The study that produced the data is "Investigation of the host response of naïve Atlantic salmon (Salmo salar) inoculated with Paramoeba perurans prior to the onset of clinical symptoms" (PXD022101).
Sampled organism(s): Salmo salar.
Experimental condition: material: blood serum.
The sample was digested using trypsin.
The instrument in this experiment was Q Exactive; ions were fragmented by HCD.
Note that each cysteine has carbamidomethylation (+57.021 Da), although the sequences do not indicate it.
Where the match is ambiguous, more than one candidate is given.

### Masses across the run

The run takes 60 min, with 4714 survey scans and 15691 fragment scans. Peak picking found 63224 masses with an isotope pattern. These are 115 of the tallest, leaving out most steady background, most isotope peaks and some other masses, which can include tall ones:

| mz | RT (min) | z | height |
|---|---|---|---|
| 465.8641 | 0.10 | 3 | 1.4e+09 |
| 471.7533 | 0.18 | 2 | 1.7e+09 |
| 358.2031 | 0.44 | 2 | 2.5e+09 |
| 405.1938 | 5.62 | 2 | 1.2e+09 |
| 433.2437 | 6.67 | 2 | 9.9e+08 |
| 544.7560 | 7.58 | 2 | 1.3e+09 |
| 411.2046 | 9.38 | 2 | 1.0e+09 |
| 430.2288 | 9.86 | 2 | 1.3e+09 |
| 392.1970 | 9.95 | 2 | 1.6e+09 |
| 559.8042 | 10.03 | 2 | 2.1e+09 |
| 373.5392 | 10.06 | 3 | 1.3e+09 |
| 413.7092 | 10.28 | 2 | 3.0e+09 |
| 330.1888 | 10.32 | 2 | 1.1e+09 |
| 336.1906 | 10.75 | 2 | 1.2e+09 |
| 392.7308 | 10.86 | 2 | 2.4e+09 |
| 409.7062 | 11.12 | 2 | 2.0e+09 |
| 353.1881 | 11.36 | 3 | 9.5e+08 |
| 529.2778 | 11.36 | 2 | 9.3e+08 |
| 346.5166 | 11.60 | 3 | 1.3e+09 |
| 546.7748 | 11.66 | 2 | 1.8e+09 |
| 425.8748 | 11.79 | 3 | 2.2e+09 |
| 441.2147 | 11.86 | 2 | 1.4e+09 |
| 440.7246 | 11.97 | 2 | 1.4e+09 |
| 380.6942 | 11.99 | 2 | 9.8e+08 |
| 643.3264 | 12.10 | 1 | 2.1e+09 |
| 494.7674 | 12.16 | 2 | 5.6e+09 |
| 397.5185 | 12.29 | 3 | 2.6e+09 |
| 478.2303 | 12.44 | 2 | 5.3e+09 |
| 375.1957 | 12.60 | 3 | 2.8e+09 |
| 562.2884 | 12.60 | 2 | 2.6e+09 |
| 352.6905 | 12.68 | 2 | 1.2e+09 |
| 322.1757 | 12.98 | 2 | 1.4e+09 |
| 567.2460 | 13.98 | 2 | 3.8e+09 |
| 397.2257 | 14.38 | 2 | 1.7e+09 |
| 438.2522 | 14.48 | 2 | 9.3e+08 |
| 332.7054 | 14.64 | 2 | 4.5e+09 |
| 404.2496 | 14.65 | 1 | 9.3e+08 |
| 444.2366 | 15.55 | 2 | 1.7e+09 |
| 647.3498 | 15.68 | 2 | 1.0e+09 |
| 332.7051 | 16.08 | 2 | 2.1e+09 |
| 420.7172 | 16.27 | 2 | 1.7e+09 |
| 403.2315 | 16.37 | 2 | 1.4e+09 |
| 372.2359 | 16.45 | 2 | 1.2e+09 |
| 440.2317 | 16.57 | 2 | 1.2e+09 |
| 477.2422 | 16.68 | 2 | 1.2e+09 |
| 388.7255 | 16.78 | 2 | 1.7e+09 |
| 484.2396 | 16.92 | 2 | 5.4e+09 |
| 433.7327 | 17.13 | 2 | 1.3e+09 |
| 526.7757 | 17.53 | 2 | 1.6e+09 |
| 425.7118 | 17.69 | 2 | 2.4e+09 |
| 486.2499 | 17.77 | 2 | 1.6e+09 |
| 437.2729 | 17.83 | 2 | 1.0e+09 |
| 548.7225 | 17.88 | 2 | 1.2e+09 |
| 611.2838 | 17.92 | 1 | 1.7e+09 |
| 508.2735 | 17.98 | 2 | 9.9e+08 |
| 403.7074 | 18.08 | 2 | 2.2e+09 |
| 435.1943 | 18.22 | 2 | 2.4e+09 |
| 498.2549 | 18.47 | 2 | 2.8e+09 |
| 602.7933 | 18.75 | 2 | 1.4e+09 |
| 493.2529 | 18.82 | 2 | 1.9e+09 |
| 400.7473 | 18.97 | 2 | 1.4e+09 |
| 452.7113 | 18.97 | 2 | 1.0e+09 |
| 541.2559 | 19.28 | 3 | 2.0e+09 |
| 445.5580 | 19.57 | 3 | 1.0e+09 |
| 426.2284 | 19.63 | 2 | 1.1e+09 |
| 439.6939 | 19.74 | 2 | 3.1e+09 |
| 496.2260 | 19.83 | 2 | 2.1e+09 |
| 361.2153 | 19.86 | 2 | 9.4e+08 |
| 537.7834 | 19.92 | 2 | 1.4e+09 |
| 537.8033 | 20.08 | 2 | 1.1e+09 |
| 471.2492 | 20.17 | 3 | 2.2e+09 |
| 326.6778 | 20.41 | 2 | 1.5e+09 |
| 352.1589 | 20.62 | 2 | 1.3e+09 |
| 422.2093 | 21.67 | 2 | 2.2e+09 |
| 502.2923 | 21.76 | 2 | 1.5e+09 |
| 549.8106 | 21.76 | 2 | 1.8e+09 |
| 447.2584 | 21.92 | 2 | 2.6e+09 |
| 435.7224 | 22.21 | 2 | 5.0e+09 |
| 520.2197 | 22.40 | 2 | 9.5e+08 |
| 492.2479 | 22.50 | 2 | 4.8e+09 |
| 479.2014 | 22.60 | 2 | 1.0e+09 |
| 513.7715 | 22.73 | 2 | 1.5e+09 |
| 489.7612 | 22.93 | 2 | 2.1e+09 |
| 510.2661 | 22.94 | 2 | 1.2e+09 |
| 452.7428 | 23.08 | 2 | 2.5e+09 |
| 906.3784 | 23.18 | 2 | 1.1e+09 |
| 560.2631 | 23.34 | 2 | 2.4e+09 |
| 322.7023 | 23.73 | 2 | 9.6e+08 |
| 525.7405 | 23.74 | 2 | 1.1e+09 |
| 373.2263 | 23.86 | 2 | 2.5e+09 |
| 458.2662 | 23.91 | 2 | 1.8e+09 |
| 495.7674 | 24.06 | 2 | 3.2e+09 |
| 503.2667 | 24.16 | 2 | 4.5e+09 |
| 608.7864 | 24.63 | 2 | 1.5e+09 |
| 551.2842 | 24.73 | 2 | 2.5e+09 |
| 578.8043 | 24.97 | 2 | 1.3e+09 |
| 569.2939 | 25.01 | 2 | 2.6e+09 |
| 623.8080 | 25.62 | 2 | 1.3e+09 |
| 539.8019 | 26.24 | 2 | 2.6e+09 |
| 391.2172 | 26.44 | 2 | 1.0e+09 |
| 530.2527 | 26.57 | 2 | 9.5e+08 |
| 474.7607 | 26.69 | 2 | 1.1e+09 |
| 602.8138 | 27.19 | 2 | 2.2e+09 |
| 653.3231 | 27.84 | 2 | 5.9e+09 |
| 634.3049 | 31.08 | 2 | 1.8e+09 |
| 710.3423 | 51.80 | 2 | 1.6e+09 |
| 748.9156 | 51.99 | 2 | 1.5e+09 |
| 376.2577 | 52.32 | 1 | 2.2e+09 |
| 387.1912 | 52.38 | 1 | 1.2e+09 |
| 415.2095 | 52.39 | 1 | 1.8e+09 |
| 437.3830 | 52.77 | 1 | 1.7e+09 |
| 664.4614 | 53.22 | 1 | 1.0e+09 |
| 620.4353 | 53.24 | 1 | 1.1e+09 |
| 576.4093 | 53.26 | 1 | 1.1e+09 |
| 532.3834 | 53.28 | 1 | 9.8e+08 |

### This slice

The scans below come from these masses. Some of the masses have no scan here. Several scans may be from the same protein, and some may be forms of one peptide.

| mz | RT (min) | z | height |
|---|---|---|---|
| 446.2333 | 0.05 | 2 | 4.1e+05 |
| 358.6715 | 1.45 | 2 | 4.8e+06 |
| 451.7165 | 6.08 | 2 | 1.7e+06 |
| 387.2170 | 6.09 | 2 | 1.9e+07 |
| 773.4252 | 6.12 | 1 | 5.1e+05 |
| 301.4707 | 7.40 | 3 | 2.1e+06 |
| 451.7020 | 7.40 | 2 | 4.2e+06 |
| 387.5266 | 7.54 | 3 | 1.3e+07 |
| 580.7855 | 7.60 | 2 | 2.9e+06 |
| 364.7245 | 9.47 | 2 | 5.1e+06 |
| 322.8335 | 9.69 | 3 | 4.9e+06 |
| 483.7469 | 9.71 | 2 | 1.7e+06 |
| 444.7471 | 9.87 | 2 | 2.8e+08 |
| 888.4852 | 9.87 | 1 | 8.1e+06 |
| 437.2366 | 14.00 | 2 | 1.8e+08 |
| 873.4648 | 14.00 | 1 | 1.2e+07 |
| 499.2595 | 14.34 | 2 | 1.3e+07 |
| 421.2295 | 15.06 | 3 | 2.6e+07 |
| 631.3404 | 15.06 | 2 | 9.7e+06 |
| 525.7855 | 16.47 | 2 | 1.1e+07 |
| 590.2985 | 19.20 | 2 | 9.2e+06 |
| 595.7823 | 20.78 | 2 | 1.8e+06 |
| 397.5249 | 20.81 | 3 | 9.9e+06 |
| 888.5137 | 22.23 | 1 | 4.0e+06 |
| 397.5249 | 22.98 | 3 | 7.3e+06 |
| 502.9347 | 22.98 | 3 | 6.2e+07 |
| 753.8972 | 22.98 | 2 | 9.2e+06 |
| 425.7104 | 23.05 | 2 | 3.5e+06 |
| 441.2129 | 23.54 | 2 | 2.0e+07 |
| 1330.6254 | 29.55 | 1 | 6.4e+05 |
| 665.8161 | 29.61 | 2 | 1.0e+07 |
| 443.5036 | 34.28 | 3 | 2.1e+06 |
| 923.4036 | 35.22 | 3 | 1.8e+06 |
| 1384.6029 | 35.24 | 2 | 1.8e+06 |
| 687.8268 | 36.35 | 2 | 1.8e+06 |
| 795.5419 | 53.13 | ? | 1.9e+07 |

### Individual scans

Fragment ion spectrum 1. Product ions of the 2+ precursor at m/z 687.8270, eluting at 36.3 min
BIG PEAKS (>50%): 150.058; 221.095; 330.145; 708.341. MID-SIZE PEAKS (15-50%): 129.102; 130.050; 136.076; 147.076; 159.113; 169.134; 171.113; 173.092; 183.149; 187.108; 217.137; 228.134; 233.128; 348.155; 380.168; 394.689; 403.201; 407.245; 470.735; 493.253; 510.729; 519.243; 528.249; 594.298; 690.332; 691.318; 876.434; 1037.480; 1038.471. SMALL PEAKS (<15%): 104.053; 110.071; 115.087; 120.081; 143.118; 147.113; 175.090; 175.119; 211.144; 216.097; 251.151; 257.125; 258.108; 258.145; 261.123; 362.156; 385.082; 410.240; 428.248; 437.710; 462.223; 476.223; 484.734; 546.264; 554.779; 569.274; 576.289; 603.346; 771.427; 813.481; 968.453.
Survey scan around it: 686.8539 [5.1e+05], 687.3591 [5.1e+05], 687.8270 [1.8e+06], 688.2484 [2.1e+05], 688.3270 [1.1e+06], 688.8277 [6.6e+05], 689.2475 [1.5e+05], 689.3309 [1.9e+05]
Putative IDs:
1. NQHLTNPYSVAM, probability 0.99
Source protein: Complement C3 isoform X1 (LOC106564830, A0A1S3L7F1)
Ion assignments: 104.053 immonium M | 110.071 immonium H | 136.076 immonium Y | 143.118 internal VA-CO | 150.058 y1 | 159.113 internal SV-CO | 171.113 internal VA | 187.108 internal SV | 216.097 internal TN | 221.095 y2 | 233.128 internal PY-CO | 251.151 internal HL | 258.145 internal SVA | 261.123 internal PY | 330.145 internal PYS-H2O | 348.155 internal PYS | 362.156 b3-H2O | 380.168 b3 | 394.689 b7-NH3²⁺ | 403.201 b7²⁺ | 476.223 b4-NH3 | 484.734 b8²⁺ | 493.253 b4 | 519.243 b9-H2O²⁺ | 528.249 b9²⁺ | 569.274 b10-NH3²⁺ | 576.289 b5-H2O | 594.298 b5 | 690.332 b6-H2O | 691.318 b6-NH3 | 708.341 b6 | 968.453 b8 | 1037.480 b9-H2O | 1038.471 b9-NH3

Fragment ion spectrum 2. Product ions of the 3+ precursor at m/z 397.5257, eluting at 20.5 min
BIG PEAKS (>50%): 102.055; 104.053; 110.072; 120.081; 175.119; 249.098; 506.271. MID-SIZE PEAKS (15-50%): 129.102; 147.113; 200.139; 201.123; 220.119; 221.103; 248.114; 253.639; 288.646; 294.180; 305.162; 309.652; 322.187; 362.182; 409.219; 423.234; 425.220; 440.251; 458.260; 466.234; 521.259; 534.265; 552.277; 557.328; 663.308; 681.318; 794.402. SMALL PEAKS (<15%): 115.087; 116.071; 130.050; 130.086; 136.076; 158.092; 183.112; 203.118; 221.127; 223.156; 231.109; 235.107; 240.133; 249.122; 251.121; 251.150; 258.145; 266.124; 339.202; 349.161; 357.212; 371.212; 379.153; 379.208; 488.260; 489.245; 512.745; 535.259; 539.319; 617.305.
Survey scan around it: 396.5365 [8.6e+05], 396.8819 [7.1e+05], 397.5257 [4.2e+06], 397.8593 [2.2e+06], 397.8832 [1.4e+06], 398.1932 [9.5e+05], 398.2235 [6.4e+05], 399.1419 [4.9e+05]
Putative IDs:
1. MQHIEETFR, probability 0.99
Source protein: Complement C3 isoform X1 (LOC106564830, A0A1S3L7F1)
Ion assignments: 102.055 immonium E | 104.053 immonium M | 110.072 immonium H | 120.081 immonium F | 158.092 y1-NH3 | 175.119 y1 | 203.118 y3-H2O²⁺ | 305.162 y2-NH3 | 322.187 y2 | 379.153 b3-H2O | 379.208 internal QHI | 423.234 y3 | 466.234 y7²⁺ | 521.259 y8-H2O²⁺ | 534.265 y4-H2O | 552.277 y4 | 663.308 y5-H2O | 681.318 y5 | 794.402 y6
Looks chimeric with: KEVTVEPSFR (3+), giving 258.145 b2 | 357.212 b3 | 409.219 y3 | 458.260 b4 | 506.271 y4 | 557.328 b5

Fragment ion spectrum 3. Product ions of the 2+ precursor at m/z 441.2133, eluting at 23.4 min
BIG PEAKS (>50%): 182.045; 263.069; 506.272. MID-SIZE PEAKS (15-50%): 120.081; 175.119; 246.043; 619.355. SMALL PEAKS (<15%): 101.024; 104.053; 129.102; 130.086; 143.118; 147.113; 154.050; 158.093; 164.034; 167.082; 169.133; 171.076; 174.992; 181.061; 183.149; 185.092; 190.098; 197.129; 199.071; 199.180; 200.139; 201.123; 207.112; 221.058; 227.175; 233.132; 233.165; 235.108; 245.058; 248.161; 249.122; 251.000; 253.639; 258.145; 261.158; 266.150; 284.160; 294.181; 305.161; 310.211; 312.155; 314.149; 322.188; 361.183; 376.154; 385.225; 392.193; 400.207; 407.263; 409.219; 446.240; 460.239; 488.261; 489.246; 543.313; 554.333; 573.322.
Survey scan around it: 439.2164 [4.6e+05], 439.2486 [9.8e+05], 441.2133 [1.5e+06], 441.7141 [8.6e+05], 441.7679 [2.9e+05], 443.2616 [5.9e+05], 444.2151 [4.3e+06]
Putative IDs:
1. DM(ox)IPSFR, probability 0.50
2. DM(ox)LPSFR, probability 0.50
Source protein: Complement C3 isoform X1 (LOC106564830, A0A1S3L7F1)
Ion assignments for the first candidate: 104.053 immonium M | 120.081 immonium F | 158.093 y1-NH3 | 167.082 internal PS-H2O | 175.119 y1 | 185.092 internal PS | 199.071 b2-CH4SO | 207.112 internal SF-CO | 235.108 internal SF | 245.058 b2-H2O | 253.639 y4²⁺ | 263.069 b2 | 305.161 y2-NH3 | 312.155 b3-CH4SO | 322.188 y2 | 376.154 b3 | 392.193 y3-NH3 | 409.219 y3 | 488.261 y4-H2O | 489.246 y4-NH3 | 506.272 y4 | 619.355 y5

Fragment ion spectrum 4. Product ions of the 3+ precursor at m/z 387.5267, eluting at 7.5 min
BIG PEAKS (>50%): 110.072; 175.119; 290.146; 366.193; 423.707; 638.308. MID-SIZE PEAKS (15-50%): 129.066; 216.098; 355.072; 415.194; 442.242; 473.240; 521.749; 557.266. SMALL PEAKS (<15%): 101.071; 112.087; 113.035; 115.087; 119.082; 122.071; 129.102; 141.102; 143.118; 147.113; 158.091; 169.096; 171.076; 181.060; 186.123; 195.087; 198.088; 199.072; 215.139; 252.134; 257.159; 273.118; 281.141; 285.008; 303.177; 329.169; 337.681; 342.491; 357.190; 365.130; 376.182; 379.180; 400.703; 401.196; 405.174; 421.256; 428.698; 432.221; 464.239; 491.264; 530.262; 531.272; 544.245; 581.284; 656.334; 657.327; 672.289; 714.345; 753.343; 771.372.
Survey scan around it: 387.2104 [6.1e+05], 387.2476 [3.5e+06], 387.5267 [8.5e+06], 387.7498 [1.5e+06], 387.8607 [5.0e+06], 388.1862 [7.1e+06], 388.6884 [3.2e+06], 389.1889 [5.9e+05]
Putative IDs:
1. TNVN(deam)GLRDDR, probability 0.99
Source protein: Complement C3 isoform X1 (LOC106564830, A0A1S3L7F1)
Ion assignments: 112.087 immonium R-NH3 | 158.091 y1-NH3 | 175.119 y1 | 198.088 b2-H2O | 199.072 b2-NH3 | 216.098 b2 | 273.118 y2-NH3 | 281.141 y4²⁺ | 290.146 y2 | 329.169 y5-NH3²⁺ | 337.681 y5²⁺ | 357.190 y6-H2O²⁺ | 366.193 y6²⁺ | 405.174 y3 | 415.194 y7-NH3²⁺ | 423.707 y7²⁺ | 442.242 internal N(deam)GLR | 464.239 y8-H2O²⁺ | 473.240 y8²⁺ | 521.749 y9-NH3²⁺ | 530.262 y9²⁺ | 544.245 y4-NH3 | 657.327 y5-NH3

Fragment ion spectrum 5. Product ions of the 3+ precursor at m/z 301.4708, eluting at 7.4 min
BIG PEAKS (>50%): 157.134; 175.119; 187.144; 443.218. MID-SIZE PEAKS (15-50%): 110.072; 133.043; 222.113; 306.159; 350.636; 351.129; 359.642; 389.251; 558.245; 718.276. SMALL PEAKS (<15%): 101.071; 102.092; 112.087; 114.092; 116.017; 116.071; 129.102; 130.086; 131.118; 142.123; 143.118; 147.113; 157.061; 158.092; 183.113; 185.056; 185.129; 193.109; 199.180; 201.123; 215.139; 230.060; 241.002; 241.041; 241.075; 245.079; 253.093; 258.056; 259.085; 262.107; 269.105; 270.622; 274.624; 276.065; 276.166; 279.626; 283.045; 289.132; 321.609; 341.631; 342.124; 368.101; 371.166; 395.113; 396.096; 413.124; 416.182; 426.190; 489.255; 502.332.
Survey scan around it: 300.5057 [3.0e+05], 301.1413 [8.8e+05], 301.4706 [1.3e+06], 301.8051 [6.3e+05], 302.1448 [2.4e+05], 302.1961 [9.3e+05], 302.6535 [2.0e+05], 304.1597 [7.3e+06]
Putative IDs:
1. AICDHMR, probability 0.99
Source protein: Malate dehydrogenase (MDHC, B5X2Q1)
Ion assignments: 110.072 immonium H | 112.087 immonium R-NH3 | 133.043 immonium C(cam) | 157.134 a2 | 158.092 y1-NH3 | 175.119 y1 | 185.129 b2 | 222.113 y3²⁺ | 253.093 internal DH | 269.105 internal HM | 270.622 y4-H2O²⁺ | 276.065 internal CD | 279.626 y4²⁺ | 289.132 y2-NH3 | 306.159 y2 | 350.636 y5-H2O²⁺ | 351.129 y5-NH3²⁺ | 359.642 y5²⁺ | 413.124 internal CDH | 416.182 y6²⁺ | 426.190 y3-NH3 | 443.218 y3 | 558.245 y4 | 718.276 y5

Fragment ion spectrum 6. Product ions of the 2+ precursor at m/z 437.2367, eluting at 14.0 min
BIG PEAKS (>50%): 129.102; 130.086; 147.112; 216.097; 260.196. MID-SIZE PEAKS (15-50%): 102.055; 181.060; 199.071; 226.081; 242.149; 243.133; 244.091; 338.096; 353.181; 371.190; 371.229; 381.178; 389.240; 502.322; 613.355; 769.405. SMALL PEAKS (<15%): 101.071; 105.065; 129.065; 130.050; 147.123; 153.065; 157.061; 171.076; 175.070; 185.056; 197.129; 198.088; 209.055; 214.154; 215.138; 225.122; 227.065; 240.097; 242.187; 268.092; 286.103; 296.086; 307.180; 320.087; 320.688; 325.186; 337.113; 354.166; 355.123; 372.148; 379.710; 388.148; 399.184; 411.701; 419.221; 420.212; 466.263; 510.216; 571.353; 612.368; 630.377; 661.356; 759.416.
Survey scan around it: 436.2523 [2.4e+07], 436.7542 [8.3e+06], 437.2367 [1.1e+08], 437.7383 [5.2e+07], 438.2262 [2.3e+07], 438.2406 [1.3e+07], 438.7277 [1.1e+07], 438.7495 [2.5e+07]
Putative IDs:
1. NEQLEIK, probability 0.99
Source protein: Complement C3 isoform X1 (LOC106564830, A0A1S3L7F1)
Ion assignments: 101.071 immonium Q | 102.055 immonium E | 129.102 y1-H2O | 130.086 y1-NH3 | 147.112 y1 | 214.154 internal QL-CO | 215.138 internal LE-CO | 216.097 a2 | 225.122 internal LE-H2O | 226.081 b2-H2O | 227.065 b2-NH3 | 242.149 internal QL | 242.187 y2-H2O | 243.133 internal LE | 244.091 b2 | 260.196 y2 | 307.180 y5-NH3²⁺ | 353.181 internal EQL-H2O | 355.123 b3-NH3 | 371.190 internal EQL | 371.229 y3-H2O | 372.148 b3 | 389.240 y3 | 502.322 y4 | 612.368 y5-H2O | 613.355 y5-NH3 | 630.377 y5 | 759.416 y6

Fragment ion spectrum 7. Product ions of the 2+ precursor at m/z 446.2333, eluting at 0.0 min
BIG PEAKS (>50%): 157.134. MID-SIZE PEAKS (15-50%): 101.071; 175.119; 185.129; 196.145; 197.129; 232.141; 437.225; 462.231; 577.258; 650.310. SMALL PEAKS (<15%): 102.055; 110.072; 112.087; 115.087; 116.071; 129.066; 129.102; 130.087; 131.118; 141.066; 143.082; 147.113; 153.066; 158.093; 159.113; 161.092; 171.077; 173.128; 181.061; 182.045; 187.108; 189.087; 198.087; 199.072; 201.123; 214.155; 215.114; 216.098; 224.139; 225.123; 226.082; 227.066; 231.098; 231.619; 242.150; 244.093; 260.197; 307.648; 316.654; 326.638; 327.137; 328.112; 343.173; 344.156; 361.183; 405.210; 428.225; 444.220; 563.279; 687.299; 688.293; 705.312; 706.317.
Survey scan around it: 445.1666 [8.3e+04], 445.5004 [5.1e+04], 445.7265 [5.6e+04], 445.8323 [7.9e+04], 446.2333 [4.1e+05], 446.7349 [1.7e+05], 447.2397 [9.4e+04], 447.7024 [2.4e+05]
Putative IDs:
1. QLSTGTER, probability 0.90
Source protein: Complement C3 isoform X1 (LOC106564830, A0A1S3L7F1)
Ion assignments: 101.071 a1 | 102.055 immonium E | 112.087 immonium R-NH3 | 158.093 y1-NH3 | 175.119 y1 | 214.155 a2 | 224.139 b2-H2O | 225.123 b2-NH3 | 231.619 y4²⁺ | 242.150 b2 | 316.654 y6-H2O²⁺ | 405.210 y3 | 437.225 parent-H2O²⁺ | 444.220 y4-H2O | 462.231 y4 | 563.279 y5 | 650.310 y6

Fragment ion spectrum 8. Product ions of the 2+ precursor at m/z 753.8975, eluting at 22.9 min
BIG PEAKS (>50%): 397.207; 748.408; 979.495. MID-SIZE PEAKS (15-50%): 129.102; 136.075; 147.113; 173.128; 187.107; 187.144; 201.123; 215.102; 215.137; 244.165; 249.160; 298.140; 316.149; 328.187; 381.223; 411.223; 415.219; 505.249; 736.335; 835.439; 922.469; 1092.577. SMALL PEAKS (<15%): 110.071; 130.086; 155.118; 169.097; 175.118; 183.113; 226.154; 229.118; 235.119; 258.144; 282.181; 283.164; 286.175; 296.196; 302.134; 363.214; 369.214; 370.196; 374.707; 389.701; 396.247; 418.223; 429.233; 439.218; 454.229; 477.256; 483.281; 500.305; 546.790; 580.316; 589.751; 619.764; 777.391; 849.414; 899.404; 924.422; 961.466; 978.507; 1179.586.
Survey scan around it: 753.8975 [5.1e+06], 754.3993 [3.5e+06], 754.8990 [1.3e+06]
Putative IDs:
1. VDLSLGSSPAAQHPK, probability 0.99
Source protein: Complement C3 isoform X1 (LOC106564830, A0A1S3L7F1)
Ion assignments: 110.071 immonium H | 129.102 y1-H2O | 130.086 y1-NH3 | 147.113 y1 | 169.097 internal PA | 173.128 internal LS-CO | 183.113 internal LS-H2O | 187.107 a2 | 201.123 internal LS | 215.102 b2 | 226.154 y2-H2O | 229.118 internal DL | 235.119 internal HP | 244.165 y2 | 258.144 internal SLG | 298.140 internal DLS-H2O | 316.149 internal DLS | 328.187 b3 | 363.214 y3-H2O | 374.707 y7²⁺ | 381.223 y3 | 397.207 b4-H2O | 415.219 b4 | 418.223 y8²⁺ | 429.233 internal DLSL | 505.249 internal PAAQH | 546.790 y11²⁺ | 580.316 y5 | 748.408 y7 | 835.439 y8 | 922.469 y9 | 979.495 y10 | 1092.577 y11

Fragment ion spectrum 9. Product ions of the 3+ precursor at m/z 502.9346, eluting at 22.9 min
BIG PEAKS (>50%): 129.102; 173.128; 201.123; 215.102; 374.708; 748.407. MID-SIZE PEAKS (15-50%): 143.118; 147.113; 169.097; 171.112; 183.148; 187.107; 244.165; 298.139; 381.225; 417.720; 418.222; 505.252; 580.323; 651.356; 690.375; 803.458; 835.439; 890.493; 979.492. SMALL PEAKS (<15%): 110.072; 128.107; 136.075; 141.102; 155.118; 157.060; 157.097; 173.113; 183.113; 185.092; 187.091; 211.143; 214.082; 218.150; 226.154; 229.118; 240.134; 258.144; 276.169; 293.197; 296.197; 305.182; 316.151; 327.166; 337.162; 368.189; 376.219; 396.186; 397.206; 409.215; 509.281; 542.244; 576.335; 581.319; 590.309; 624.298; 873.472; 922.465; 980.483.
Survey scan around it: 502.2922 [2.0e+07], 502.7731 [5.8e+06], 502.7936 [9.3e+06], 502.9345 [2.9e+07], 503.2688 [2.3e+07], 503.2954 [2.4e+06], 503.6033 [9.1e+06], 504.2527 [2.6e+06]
The same neutral mass as scan 8, at another charge and at about the same time. The peaks in common include that scan's y3, y5, y7, y7²⁺, y8, y8²⁺, y9 and y10.
Putative IDs:
1. VDLSLGSSPAAQHPK, probability 0.99
Source protein: Complement C3 isoform X1 (LOC106564830, A0A1S3L7F1)
Ion assignments: 110.072 immonium H | 129.102 y1-H2O | 147.113 y1 | 187.107 a2 | 215.102 b2 | 226.154 y2-H2O | 240.134 internal PAA | 244.165 y2 | 258.144 internal SLG | 298.139 internal DLS-H2O | 316.151 internal DLS | 327.166 internal SPAA | 337.162 internal AQH | 368.189 internal PAAQ | 374.708 y7²⁺ | 381.225 y3 | 397.206 b4-H2O | 409.215 y8-H2O²⁺ | 418.222 y8²⁺ | 505.252 internal PAAQH | 509.281 y4 | 580.323 y5 | 590.309 y12²⁺ | 651.356 y6 | 748.407 y7 | 835.439 y8 | 922.465 y9 | 979.492 y10
Looks chimeric with: ISLNTVASAK (2+), giving 201.123 b2 | 218.150 y2 | 305.182 y3 | 376.219 y4 | 576.335 y6 | 690.375 y7 | 803.458 y8 | 890.493 y9

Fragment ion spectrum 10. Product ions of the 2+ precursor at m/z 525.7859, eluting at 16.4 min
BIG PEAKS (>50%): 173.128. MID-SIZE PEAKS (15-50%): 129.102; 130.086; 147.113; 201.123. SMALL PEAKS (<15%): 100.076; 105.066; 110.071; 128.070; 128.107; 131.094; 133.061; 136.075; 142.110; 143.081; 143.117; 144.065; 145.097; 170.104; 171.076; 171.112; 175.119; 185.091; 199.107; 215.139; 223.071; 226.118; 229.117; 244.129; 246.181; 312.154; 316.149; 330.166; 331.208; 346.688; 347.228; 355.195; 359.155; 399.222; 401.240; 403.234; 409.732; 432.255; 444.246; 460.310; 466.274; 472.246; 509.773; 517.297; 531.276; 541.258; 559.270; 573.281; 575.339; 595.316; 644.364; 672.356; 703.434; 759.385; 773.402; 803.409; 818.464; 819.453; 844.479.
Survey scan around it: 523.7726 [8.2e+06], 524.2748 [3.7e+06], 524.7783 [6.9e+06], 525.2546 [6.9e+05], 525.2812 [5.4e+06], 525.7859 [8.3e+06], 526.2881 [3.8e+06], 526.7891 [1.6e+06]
Putative IDs: none found

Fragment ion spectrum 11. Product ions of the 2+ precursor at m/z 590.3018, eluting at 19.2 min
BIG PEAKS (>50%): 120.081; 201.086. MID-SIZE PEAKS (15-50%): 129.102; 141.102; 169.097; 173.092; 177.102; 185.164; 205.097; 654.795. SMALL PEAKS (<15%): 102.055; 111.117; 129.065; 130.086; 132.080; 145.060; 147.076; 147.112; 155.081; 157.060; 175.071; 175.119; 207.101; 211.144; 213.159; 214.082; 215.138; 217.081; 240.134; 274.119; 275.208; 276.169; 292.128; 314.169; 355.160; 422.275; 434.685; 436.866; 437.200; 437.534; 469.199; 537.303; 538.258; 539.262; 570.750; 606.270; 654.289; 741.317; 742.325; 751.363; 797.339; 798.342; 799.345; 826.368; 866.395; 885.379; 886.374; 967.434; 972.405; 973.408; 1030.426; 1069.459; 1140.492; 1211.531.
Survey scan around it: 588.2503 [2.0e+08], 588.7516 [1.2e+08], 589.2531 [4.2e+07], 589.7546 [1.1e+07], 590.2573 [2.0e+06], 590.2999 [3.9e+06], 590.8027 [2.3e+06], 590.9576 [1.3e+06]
Putative IDs:
1. VLTDTGSEMVK, probability 0.70
Source protein: Complement C3 isoform X1 (LOC106564830, A0A1S3L7F1), if the peptide is right
Ion assignments: 102.055 immonium E | 129.102 y1-H2O | 130.086 y1-NH3 | 147.112 y1 | 185.164 a2 | 213.159 b2 | 751.363 y7 | 866.395 y8 | 967.434 y9

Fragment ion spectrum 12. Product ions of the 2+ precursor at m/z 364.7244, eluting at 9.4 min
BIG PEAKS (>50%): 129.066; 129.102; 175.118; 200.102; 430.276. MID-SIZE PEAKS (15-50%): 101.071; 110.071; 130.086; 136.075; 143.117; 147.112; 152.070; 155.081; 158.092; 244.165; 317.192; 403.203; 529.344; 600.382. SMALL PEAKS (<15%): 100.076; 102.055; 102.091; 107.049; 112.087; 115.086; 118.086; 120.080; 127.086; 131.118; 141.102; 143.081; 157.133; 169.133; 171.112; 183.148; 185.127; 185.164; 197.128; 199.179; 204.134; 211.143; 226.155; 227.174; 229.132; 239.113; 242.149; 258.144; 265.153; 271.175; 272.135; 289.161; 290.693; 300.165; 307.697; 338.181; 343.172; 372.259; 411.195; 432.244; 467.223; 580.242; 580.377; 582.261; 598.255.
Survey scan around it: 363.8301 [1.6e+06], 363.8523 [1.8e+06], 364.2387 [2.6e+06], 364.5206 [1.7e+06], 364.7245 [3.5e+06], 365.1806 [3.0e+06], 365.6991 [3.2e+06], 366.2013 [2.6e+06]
Putative IDs:
1. GAAVIAAR, probability 0.99
Source protein: Malate dehydrogenase (MDHC, B5X2Q1)
Ion assignments: 101.071 a2 | 112.087 immonium R-NH3 | 115.086 internal AA-CO | 129.066 b2 | 143.081 internal AA | 143.117 internal AV-CO | 157.133 internal IA-CO | 158.092 y1-NH3 | 171.112 internal AV | 175.118 y1 | 185.127 internal IA | 200.102 b3 | 229.132 y2-NH3 | 242.149 internal AAV | 300.165 y3-NH3 | 317.192 y3 | 430.276 y4 | 529.344 y5 | 600.382 y6

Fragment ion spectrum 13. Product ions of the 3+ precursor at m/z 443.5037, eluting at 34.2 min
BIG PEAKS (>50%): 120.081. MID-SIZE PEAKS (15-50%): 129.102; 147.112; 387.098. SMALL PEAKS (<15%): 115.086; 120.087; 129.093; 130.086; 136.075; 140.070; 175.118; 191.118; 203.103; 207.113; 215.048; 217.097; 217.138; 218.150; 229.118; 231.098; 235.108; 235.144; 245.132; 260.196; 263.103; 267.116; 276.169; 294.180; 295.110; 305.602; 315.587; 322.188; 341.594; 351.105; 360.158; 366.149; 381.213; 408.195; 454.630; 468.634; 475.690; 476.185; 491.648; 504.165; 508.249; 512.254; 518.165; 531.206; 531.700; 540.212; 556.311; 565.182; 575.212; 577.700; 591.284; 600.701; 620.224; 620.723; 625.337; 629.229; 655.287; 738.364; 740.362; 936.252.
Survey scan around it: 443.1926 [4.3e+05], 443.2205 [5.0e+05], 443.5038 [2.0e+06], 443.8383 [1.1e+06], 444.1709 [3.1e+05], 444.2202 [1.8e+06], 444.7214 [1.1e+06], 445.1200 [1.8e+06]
Putative IDs:
1. ACEAGMDYVFK and a calcium ion in place of two protons (+37.947 Da), position not fixed by the fragments, probability 0.90
Source protein: Complement C3 isoform X1 (LOC106564830, A0A1S3L7F1)
Ion assignments: 120.081 immonium F | 129.102 y1-H2O | 130.086 y1-NH3 | 136.075 immonium Y | 147.112 y1 | 276.169 y2-H2O | 294.180 y2 | 475.690 y8-H2O²⁺ | 476.185 y8-NH3²⁺ | 540.212 y9-H2O²⁺ | 556.311 y4 | 620.723 y10-NH3²⁺ | 629.229 y10²⁺ | 936.252 b8

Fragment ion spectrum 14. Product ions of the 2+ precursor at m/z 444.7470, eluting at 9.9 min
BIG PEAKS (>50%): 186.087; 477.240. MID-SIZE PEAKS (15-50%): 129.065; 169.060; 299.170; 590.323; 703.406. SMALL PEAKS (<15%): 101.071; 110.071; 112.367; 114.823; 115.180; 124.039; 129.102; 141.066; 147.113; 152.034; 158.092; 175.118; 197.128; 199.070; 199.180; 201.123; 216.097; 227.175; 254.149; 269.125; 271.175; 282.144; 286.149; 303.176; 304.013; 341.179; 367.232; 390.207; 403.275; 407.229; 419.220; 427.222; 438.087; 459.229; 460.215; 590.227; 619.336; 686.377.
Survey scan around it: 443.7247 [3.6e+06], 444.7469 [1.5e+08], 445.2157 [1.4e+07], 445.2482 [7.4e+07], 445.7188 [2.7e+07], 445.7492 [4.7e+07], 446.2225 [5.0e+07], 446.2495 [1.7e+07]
Putative IDs:
1. GQLISSQR, probability 0.99
Source protein: Complement C3 isoform X1 (LOC106564830, A0A1S3L7F1)
Ion assignments: 101.071 immonium Q | 158.092 a2 | 169.060 b2-NH3 | 175.118 y1 | 186.087 b2 | 199.180 internal LI-CO | 201.123 internal IS | 216.097 internal SQ | 227.175 internal LI | 271.175 a3 | 282.144 b3-NH3 | 286.149 y2-NH3 | 299.170 b3 | 303.176 y2 | 390.207 y3 | 407.229 y7-H2O²⁺ | 459.229 y4-H2O | 460.215 y4-NH3 | 477.240 y4 | 590.323 y5 | 686.377 y6-NH3 | 703.406 y6

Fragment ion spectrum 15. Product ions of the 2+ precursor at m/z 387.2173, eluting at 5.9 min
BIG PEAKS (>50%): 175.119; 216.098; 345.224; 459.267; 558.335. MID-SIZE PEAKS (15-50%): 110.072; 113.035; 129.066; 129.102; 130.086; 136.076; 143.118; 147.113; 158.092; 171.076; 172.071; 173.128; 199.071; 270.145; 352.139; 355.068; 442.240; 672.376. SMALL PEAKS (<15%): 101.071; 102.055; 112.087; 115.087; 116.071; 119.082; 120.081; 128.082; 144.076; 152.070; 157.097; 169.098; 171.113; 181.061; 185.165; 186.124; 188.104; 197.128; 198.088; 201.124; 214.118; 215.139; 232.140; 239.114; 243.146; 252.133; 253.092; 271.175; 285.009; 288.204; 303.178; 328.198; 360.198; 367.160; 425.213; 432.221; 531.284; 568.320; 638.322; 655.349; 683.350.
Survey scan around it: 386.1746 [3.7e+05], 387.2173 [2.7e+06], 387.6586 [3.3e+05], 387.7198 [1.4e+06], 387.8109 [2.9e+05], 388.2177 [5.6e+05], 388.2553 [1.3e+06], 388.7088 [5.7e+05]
Putative IDs:
1. TNVNGLR, probability 0.99
Source protein: Complement C3 isoform X1 (LOC106564830, A0A1S3L7F1)
Ion assignments: 112.087 immonium R-NH3 | 143.118 internal GL-CO | 144.076 internal NG-CO | 158.092 y1-NH3 | 171.113 internal GL | 172.071 internal NG | 175.119 y1 | 186.124 internal NV-CO | 188.104 a2 | 198.088 b2-H2O | 199.071 b2-NH3 | 214.118 internal NV | 216.098 b2 | 271.175 y2-NH3 | 288.204 y2 | 328.198 y3-NH3 | 345.224 y3 | 442.240 y4-NH3 | 459.267 y4 | 558.335 y5 | 655.349 y6-NH3 | 672.376 y6

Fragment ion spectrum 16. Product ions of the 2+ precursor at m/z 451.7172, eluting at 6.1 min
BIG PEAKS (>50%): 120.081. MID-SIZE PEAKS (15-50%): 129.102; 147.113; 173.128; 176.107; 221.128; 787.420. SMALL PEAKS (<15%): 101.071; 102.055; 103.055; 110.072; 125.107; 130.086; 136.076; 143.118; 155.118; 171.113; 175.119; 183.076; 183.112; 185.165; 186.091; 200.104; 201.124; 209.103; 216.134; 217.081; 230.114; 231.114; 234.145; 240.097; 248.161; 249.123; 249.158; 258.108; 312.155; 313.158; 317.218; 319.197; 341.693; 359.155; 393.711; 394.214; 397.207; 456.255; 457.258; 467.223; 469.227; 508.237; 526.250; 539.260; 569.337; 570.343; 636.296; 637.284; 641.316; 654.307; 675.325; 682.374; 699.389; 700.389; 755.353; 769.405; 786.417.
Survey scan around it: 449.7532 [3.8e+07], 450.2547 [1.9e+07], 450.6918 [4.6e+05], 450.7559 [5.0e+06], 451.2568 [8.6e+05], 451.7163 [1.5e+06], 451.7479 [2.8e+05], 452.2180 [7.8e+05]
Putative IDs:
1. FTQEYSK, probability 0.99
Source protein: Clusterin (LOC106607816, A0A1S3S8J7)
Ion assignments: 101.071 immonium Q | 102.055 immonium E | 120.081 immonium F | 129.102 y1-H2O | 130.086 y1-NH3 | 136.076 immonium Y | 147.113 y1 | 216.134 y2-H2O | 221.128 a2 | 230.114 internal TQ | 231.114 b2-H2O | 234.145 y2 | 240.097 internal QE-H2O | 249.123 b2 | 258.108 internal QE | 359.155 internal TQE | 397.207 y3 | 508.237 y4-H2O | 526.250 y4 | 636.296 y5-H2O | 637.284 y5-NH3 | 654.307 y5 | 755.353 y6

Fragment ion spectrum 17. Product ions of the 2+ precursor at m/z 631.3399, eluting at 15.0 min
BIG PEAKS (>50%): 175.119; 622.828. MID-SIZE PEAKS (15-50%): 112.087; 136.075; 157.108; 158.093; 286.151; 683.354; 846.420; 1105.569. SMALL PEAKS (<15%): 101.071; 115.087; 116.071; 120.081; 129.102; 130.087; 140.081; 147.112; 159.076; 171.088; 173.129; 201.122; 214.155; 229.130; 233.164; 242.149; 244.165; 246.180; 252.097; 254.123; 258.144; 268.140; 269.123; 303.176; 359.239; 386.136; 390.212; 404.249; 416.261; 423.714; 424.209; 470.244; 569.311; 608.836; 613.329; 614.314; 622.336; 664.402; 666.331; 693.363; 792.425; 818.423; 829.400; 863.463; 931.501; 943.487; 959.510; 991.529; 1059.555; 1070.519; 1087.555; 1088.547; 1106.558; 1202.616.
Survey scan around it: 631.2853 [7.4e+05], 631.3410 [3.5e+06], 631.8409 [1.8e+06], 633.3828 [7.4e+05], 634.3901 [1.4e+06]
Putative IDs:
1. RNQAVNYIQR, probability 0.99
Source protein: Complement C3 isoform X1 (LOC106564830, A0A1S3L7F1)
Ion assignments: 101.071 immonium Q | 112.087 immonium R-NH3 | 136.075 immonium Y | 157.108 y1-H2O | 158.093 y1-NH3 | 175.119 y1 | 214.155 internal IQ-CO | 242.149 internal IQ | 254.123 b2-NH3 | 286.151 y2-NH3 | 303.176 y2 | 416.261 y3 | 423.714 b7²⁺ | 470.244 b4 | 569.311 b5 | 622.336 parent-H2O²⁺ | 622.828 parent-NH3²⁺ | 666.331 b6-NH3 | 683.354 b6 | 693.363 y5 | 792.425 y6 | 818.423 a7 | 829.400 b7-NH3 | 846.420 b7 | 863.463 y7 | 931.501 a8 | 959.510 b8 | 991.529 y8 | 1070.519 b9-NH3 | 1087.555 b9 | 1088.547 y9-NH3 | 1105.569 y9

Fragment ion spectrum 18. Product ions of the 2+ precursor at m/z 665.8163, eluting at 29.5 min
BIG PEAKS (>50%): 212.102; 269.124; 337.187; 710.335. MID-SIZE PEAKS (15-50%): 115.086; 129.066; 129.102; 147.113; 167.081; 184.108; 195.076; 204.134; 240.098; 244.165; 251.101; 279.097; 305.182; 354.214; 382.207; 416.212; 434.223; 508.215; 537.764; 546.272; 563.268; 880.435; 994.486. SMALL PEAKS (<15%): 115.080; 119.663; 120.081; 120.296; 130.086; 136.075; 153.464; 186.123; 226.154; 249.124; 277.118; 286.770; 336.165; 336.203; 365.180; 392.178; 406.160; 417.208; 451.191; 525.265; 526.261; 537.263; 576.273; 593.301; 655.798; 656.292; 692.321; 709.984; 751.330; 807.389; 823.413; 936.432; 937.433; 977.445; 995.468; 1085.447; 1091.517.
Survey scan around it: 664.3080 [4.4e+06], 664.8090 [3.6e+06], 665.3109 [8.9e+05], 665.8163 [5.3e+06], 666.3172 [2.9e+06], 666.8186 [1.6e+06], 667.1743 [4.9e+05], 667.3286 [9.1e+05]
Putative IDs:
1. (pyro)-QQPNGIFEETGK, probability 0.99
Source protein: Complement C3 isoform X1 (LOC106564830, A0A1S3L7F1)
Ion assignments: 120.081 immonium F | 129.102 y1-H2O | 130.086 y1-NH3 | 147.113 y1 | 186.123 y2-H2O | 204.134 y2 | 212.102 a2 | 240.098 b2 | 249.124 internal FE-CO | 269.124 internal PNG | 277.118 internal FE | 305.182 y3 | 382.207 internal PNGI | 406.160 internal FEE | 416.212 y4-H2O | 434.223 y4 | 451.191 b4 | 508.215 b5 | 537.263 y10-H2O²⁺ | 537.764 y10-NH3²⁺ | 546.272 y10²⁺ | 563.268 y5 | 692.321 y6-H2O | 710.335 y6 | 823.413 y7 | 880.435 y8 | 994.486 y9

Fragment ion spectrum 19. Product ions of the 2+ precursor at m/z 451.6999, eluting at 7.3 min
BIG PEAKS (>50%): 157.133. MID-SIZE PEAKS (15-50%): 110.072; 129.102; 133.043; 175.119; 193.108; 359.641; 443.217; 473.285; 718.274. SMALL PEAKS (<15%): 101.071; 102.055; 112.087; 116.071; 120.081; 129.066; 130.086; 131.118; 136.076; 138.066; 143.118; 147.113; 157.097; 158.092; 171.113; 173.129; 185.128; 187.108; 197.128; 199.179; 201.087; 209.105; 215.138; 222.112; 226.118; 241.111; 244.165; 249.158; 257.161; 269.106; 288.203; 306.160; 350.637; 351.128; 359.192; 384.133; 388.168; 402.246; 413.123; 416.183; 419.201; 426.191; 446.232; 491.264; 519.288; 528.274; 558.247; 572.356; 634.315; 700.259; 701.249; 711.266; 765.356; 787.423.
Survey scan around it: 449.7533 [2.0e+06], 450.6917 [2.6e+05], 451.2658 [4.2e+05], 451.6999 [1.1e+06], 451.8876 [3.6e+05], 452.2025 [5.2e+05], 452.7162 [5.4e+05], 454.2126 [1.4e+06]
Same neutral mass as scan 5, at another charge and at about the same time. Recurring here: that scan's b2, y1, y2, y3, y4, y5, y5²⁺ and y6²⁺.
Putative IDs:
1. AICDHMR, probability 0.99
Source protein: Malate dehydrogenase (MDHC, B5X2Q1)
Ion assignments: 110.072 immonium H | 112.087 immonium R-NH3 | 133.043 immonium C(cam) | 157.133 a2 | 158.092 y1-NH3 | 175.119 y1 | 185.128 b2 | 306.160 y2 | 350.637 y5-H2O²⁺ | 351.128 y5-NH3²⁺ | 359.641 y5²⁺ | 413.123 internal CDH | 416.183 y6²⁺ | 426.191 y3-NH3 | 443.217 y3 | 558.247 y4 | 700.259 y5-H2O | 701.249 y5-NH3 | 718.274 y5
Looks chimeric with: HMDLSSGR (2+), giving 269.106 b2 | 384.133 b3 | 519.288 y5 | 634.315 y6 | 765.356 y7

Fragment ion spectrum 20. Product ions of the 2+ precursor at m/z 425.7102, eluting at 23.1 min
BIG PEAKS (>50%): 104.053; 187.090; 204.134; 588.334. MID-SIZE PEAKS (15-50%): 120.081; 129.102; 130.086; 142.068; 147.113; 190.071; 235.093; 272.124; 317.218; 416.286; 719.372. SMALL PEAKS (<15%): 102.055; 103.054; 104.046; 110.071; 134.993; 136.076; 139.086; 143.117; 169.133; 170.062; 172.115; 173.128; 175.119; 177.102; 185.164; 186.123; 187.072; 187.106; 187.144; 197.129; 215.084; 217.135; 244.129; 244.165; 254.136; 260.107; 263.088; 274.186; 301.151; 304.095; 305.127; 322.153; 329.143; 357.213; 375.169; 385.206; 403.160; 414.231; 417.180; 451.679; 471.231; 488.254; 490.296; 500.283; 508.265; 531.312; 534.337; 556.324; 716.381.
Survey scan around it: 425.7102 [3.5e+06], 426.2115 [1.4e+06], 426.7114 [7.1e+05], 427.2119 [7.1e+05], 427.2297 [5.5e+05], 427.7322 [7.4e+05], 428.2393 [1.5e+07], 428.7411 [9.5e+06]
Putative IDs:
1. MMGDVLGK, probability 0.99
Source protein: Complement C3 isoform X1 (LOC106564830, A0A1S3L7F1)
Ion assignments: 104.053 immonium M | 129.102 y1-H2O | 130.086 y1-NH3 | 147.113 y1 | 186.123 y2-H2O | 187.106 y2-NH3 | 204.134 y2 | 235.093 a2 | 263.088 b2 | 272.124 internal GDV | 304.095 internal MGD | 317.218 y3 | 385.206 internal GDVL | 416.286 y4 | 531.312 y5 | 588.334 y6 | 719.372 y7

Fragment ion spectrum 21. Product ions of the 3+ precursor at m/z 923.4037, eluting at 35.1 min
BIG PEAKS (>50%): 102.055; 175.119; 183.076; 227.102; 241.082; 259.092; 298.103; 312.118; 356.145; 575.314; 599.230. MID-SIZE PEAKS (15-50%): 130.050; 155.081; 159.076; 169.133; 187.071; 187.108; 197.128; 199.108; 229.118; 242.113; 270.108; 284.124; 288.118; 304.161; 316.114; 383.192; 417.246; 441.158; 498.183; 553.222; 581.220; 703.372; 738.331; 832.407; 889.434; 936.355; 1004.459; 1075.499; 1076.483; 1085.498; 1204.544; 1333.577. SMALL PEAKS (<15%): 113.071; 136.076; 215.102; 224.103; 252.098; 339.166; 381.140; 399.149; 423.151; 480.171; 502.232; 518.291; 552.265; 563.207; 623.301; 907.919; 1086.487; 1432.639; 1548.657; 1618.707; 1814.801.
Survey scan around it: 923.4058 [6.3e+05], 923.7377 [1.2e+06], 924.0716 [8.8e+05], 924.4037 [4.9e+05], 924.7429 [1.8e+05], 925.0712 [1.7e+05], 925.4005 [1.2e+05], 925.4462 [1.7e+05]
Putative IDs:
1. (pyro)-QAEEGTPEEPVADVEEADGEQGTLER, probability 0.99
Source protein: Apolipoprotein C-II (LOC106605686, A0A1S3RXS9)
Ion assignments: 102.055 immonium E | 155.081 a2 | 159.076 internal GT | 169.133 internal PV-CO | 175.119 y1 | 183.076 b2 | 187.071 internal EG | 187.108 internal DV-CO | 197.128 internal PV | 199.108 internal TP | 215.102 internal DV | 227.102 internal PE | 229.118 internal VE | 241.082 internal EE-H2O | 259.092 internal EE | 270.108 internal EGT-H2O | 284.124 a3 | 288.118 internal EGT | 298.103 internal EEG-H2O | 304.161 y2 | 312.118 b3 | 316.114 internal EEG | 356.145 internal PEE | 383.192 internal PVAD | 417.246 y3 | 423.151 b4-H2O | 441.158 b4 | 480.171 b5-H2O | 498.183 b5 | 518.291 y4 | 552.265 internal PEEPV | 575.314 y5 | 581.220 b6-H2O | 599.230 b6 | 623.301 internal PEEPVA | 703.372 y6 | 832.407 y7 | 889.434 y8 | 907.919 y17²⁺ | 936.355 b9-H2O | 1004.459 y9 | 1075.499 y10 | 1076.483 y20-H2O²⁺ | 1085.498 y20²⁺ | 1204.544 y11 | 1333.577 y12 | 1432.639 y13 | 1618.707 y15

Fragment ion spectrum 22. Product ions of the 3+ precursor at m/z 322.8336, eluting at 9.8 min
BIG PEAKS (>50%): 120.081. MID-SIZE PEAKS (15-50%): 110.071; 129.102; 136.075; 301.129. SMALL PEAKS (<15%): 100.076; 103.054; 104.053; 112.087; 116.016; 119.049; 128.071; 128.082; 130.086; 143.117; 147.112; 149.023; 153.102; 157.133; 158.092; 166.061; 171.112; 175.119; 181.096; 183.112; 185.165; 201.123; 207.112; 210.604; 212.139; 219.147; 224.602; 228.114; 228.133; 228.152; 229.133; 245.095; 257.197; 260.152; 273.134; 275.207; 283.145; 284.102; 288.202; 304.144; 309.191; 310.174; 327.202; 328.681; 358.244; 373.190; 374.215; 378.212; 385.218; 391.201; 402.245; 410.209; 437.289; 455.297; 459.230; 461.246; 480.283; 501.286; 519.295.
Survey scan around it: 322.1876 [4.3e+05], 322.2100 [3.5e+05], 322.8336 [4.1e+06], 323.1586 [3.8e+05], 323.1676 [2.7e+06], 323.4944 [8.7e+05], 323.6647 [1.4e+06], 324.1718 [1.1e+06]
Putative IDs:
1. FYHPM(ox)KK, probability 0.99
Source protein: Complement C3 isoform X1 (LOC106564830, A0A1S3L7F1)
Ion assignments: 104.053 immonium M | 110.071 immonium H | 120.081 immonium F | 129.102 y1-H2O | 130.086 y1-NH3 | 136.075 immonium Y | 147.112 y1 | 224.602 b3²⁺ | 228.152 y4-CH4SO²⁺ | 245.095 internal PM(ox) | 257.197 y2-H2O | 260.152 y4²⁺ | 273.134 internal YH-CO | 275.207 y2 | 283.145 a2 | 301.129 internal YH | 328.681 y5²⁺ | 358.244 y3-CH4SO | 373.190 internal PM(ox)K | 378.212 y6-CH4SO²⁺ | 410.209 y6²⁺ | 455.297 y4-CH4SO | 501.286 y4-H2O | 519.295 y4

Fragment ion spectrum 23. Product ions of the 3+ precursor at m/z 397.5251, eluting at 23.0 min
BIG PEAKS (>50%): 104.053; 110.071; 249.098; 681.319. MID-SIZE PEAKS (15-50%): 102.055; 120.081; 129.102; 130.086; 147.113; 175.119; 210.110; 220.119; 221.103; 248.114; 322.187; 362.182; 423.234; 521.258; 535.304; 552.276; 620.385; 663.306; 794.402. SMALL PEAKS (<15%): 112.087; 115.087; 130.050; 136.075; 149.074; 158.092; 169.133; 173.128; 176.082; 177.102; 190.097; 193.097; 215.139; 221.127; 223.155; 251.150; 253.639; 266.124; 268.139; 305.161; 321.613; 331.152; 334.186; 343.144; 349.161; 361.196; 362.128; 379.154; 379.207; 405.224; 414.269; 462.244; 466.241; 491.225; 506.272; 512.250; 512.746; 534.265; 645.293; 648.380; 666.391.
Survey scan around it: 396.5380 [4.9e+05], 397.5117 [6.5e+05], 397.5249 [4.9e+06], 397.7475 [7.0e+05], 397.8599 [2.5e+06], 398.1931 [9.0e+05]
The same precursor as scan 2, but 2 min later. Shared peaks include that scan's y1, y2, y3, y4, y5 and y6.
Putative IDs:
1. MQHIEETFR, probability 0.99
Source protein: Complement C3 isoform X1 (LOC106564830, A0A1S3L7F1)
Ion assignments: 102.055 immonium E | 104.053 immonium M | 110.071 immonium H | 112.087 immonium R-NH3 | 120.081 immonium F | 158.092 y1-NH3 | 175.119 y1 | 223.155 internal HI-CO | 251.150 internal HI | 266.124 internal QH | 305.161 y2-NH3 | 322.187 y2 | 379.154 b3-H2O | 379.207 internal QHI | 405.224 y3-H2O | 423.234 y3 | 521.258 y8-H2O²⁺ | 534.265 y4-H2O | 552.276 y4 | 663.306 y5-H2O | 681.319 y5 | 794.402 y6

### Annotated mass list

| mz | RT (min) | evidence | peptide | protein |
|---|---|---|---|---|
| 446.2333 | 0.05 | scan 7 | QLSTGTER | Complement C3 isoform X1 (A0A1S3L7F1) |
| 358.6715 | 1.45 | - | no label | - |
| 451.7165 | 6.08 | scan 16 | FTQEYSK | Clusterin (A0A1S3S8J7) |
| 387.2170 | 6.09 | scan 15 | TNVNGLR | Complement C3 isoform X1 (A0A1S3L7F1) |
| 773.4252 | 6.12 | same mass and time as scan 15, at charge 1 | TNVNGLR | Complement C3 isoform X1 (A0A1S3L7F1) |
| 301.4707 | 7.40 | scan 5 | AICDHMR | MDHC |
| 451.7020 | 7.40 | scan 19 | AICDHMR | MDHC |
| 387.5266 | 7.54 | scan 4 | TNVN(deam)GLRDDR | Complement C3 isoform X1 (A0A1S3L7F1) |
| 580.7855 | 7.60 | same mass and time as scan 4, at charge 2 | TNVN(deam)GLRDDR | Complement C3 isoform X1 (A0A1S3L7F1) |
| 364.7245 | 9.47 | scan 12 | GAAVIAAR | MDHC |
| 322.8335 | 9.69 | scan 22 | FYHPM(ox)KK | Complement C3 isoform X1 (A0A1S3L7F1) |
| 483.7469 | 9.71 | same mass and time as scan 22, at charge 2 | FYHPM(ox)KK | Complement C3 isoform X1 (A0A1S3L7F1) |
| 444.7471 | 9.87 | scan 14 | GQLISSQR | Complement C3 isoform X1 (A0A1S3L7F1) |
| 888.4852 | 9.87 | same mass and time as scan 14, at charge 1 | GQLISSQR | Complement C3 isoform X1 (A0A1S3L7F1) |
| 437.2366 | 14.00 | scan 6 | NEQLEIK | Complement C3 isoform X1 (A0A1S3L7F1) |
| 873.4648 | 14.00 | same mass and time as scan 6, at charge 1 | NEQLEIK | Complement C3 isoform X1 (A0A1S3L7F1) |
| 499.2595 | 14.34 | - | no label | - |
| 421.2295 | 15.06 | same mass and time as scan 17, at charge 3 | RNQAVNYIQR | Complement C3 isoform X1 (A0A1S3L7F1) |
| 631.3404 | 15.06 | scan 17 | RNQAVNYIQR | Complement C3 isoform X1 (A0A1S3L7F1) |
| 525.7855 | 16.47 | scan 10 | no label | - |
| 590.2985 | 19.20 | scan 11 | VLTDTGSEMVK (uncertain) | Complement C3 isoform X1 (A0A1S3L7F1), if the peptide is right |
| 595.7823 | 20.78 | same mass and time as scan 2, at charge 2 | MQHIEETFR | Complement C3 isoform X1 (A0A1S3L7F1) |
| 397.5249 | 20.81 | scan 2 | MQHIEETFR | Complement C3 isoform X1 (A0A1S3L7F1) |
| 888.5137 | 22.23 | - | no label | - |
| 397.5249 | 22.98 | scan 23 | MQHIEETFR | Complement C3 isoform X1 (A0A1S3L7F1) |
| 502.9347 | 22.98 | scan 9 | VDLSLGSSPAAQHPK | Complement C3 isoform X1 (A0A1S3L7F1) |
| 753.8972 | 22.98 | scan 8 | VDLSLGSSPAAQHPK | Complement C3 isoform X1 (A0A1S3L7F1) |
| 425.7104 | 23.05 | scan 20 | MMGDVLGK | Complement C3 isoform X1 (A0A1S3L7F1) |
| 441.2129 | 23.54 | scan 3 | DM(ox)IPSFR (I or L uncertain) | Complement C3 isoform X1 (A0A1S3L7F1) |
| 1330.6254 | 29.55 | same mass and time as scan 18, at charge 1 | (pyro)-QQPNGIFEETGK | Complement C3 isoform X1 (A0A1S3L7F1) |
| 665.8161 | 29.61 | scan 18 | (pyro)-QQPNGIFEETGK | Complement C3 isoform X1 (A0A1S3L7F1) |
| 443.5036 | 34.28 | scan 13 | ACEAGMDYVFK with a calcium ion in place of two protons (+37.947 Da); the site is not settled | Complement C3 isoform X1 (A0A1S3L7F1) |
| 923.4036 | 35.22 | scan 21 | (pyro)-QAEEGTPEEPVADVEEADGEQGTLER | Apolipoprotein C-II (A0A1S3RXS9) |
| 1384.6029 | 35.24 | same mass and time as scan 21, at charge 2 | (pyro)-QAEEGTPEEPVADVEEADGEQGTLER | Apolipoprotein C-II (A0A1S3RXS9) |
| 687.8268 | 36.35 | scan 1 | NQHLTNPYSVAM | Complement C3 isoform X1 (A0A1S3L7F1) |
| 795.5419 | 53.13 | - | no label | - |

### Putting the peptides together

- Scans 1, 2, 3, 4, 6, 7, 8, 9, 13, 14, 15, 17, 18, 20, 22 and 23: 14 peptides of Complement C3 isoform X1 (LOC106564830, A0A1S3L7F1). These scans cover residues 303-311, 424-433, 471-485, 496-503, 522-528, 835-841, 1032-1041, 1102-1113, 1119-1126, 1171-1182, 1408-1415, 1480-1486 and 1524-1534 of its 1652 residues. Scan 11 may belong here too.
- Scans 5, 12 and 19: 2 peptides of Malate dehydrogenase (MDHC, B5X2Q1). These scans cover residues 232-239 and 250-256 of its 334 residues.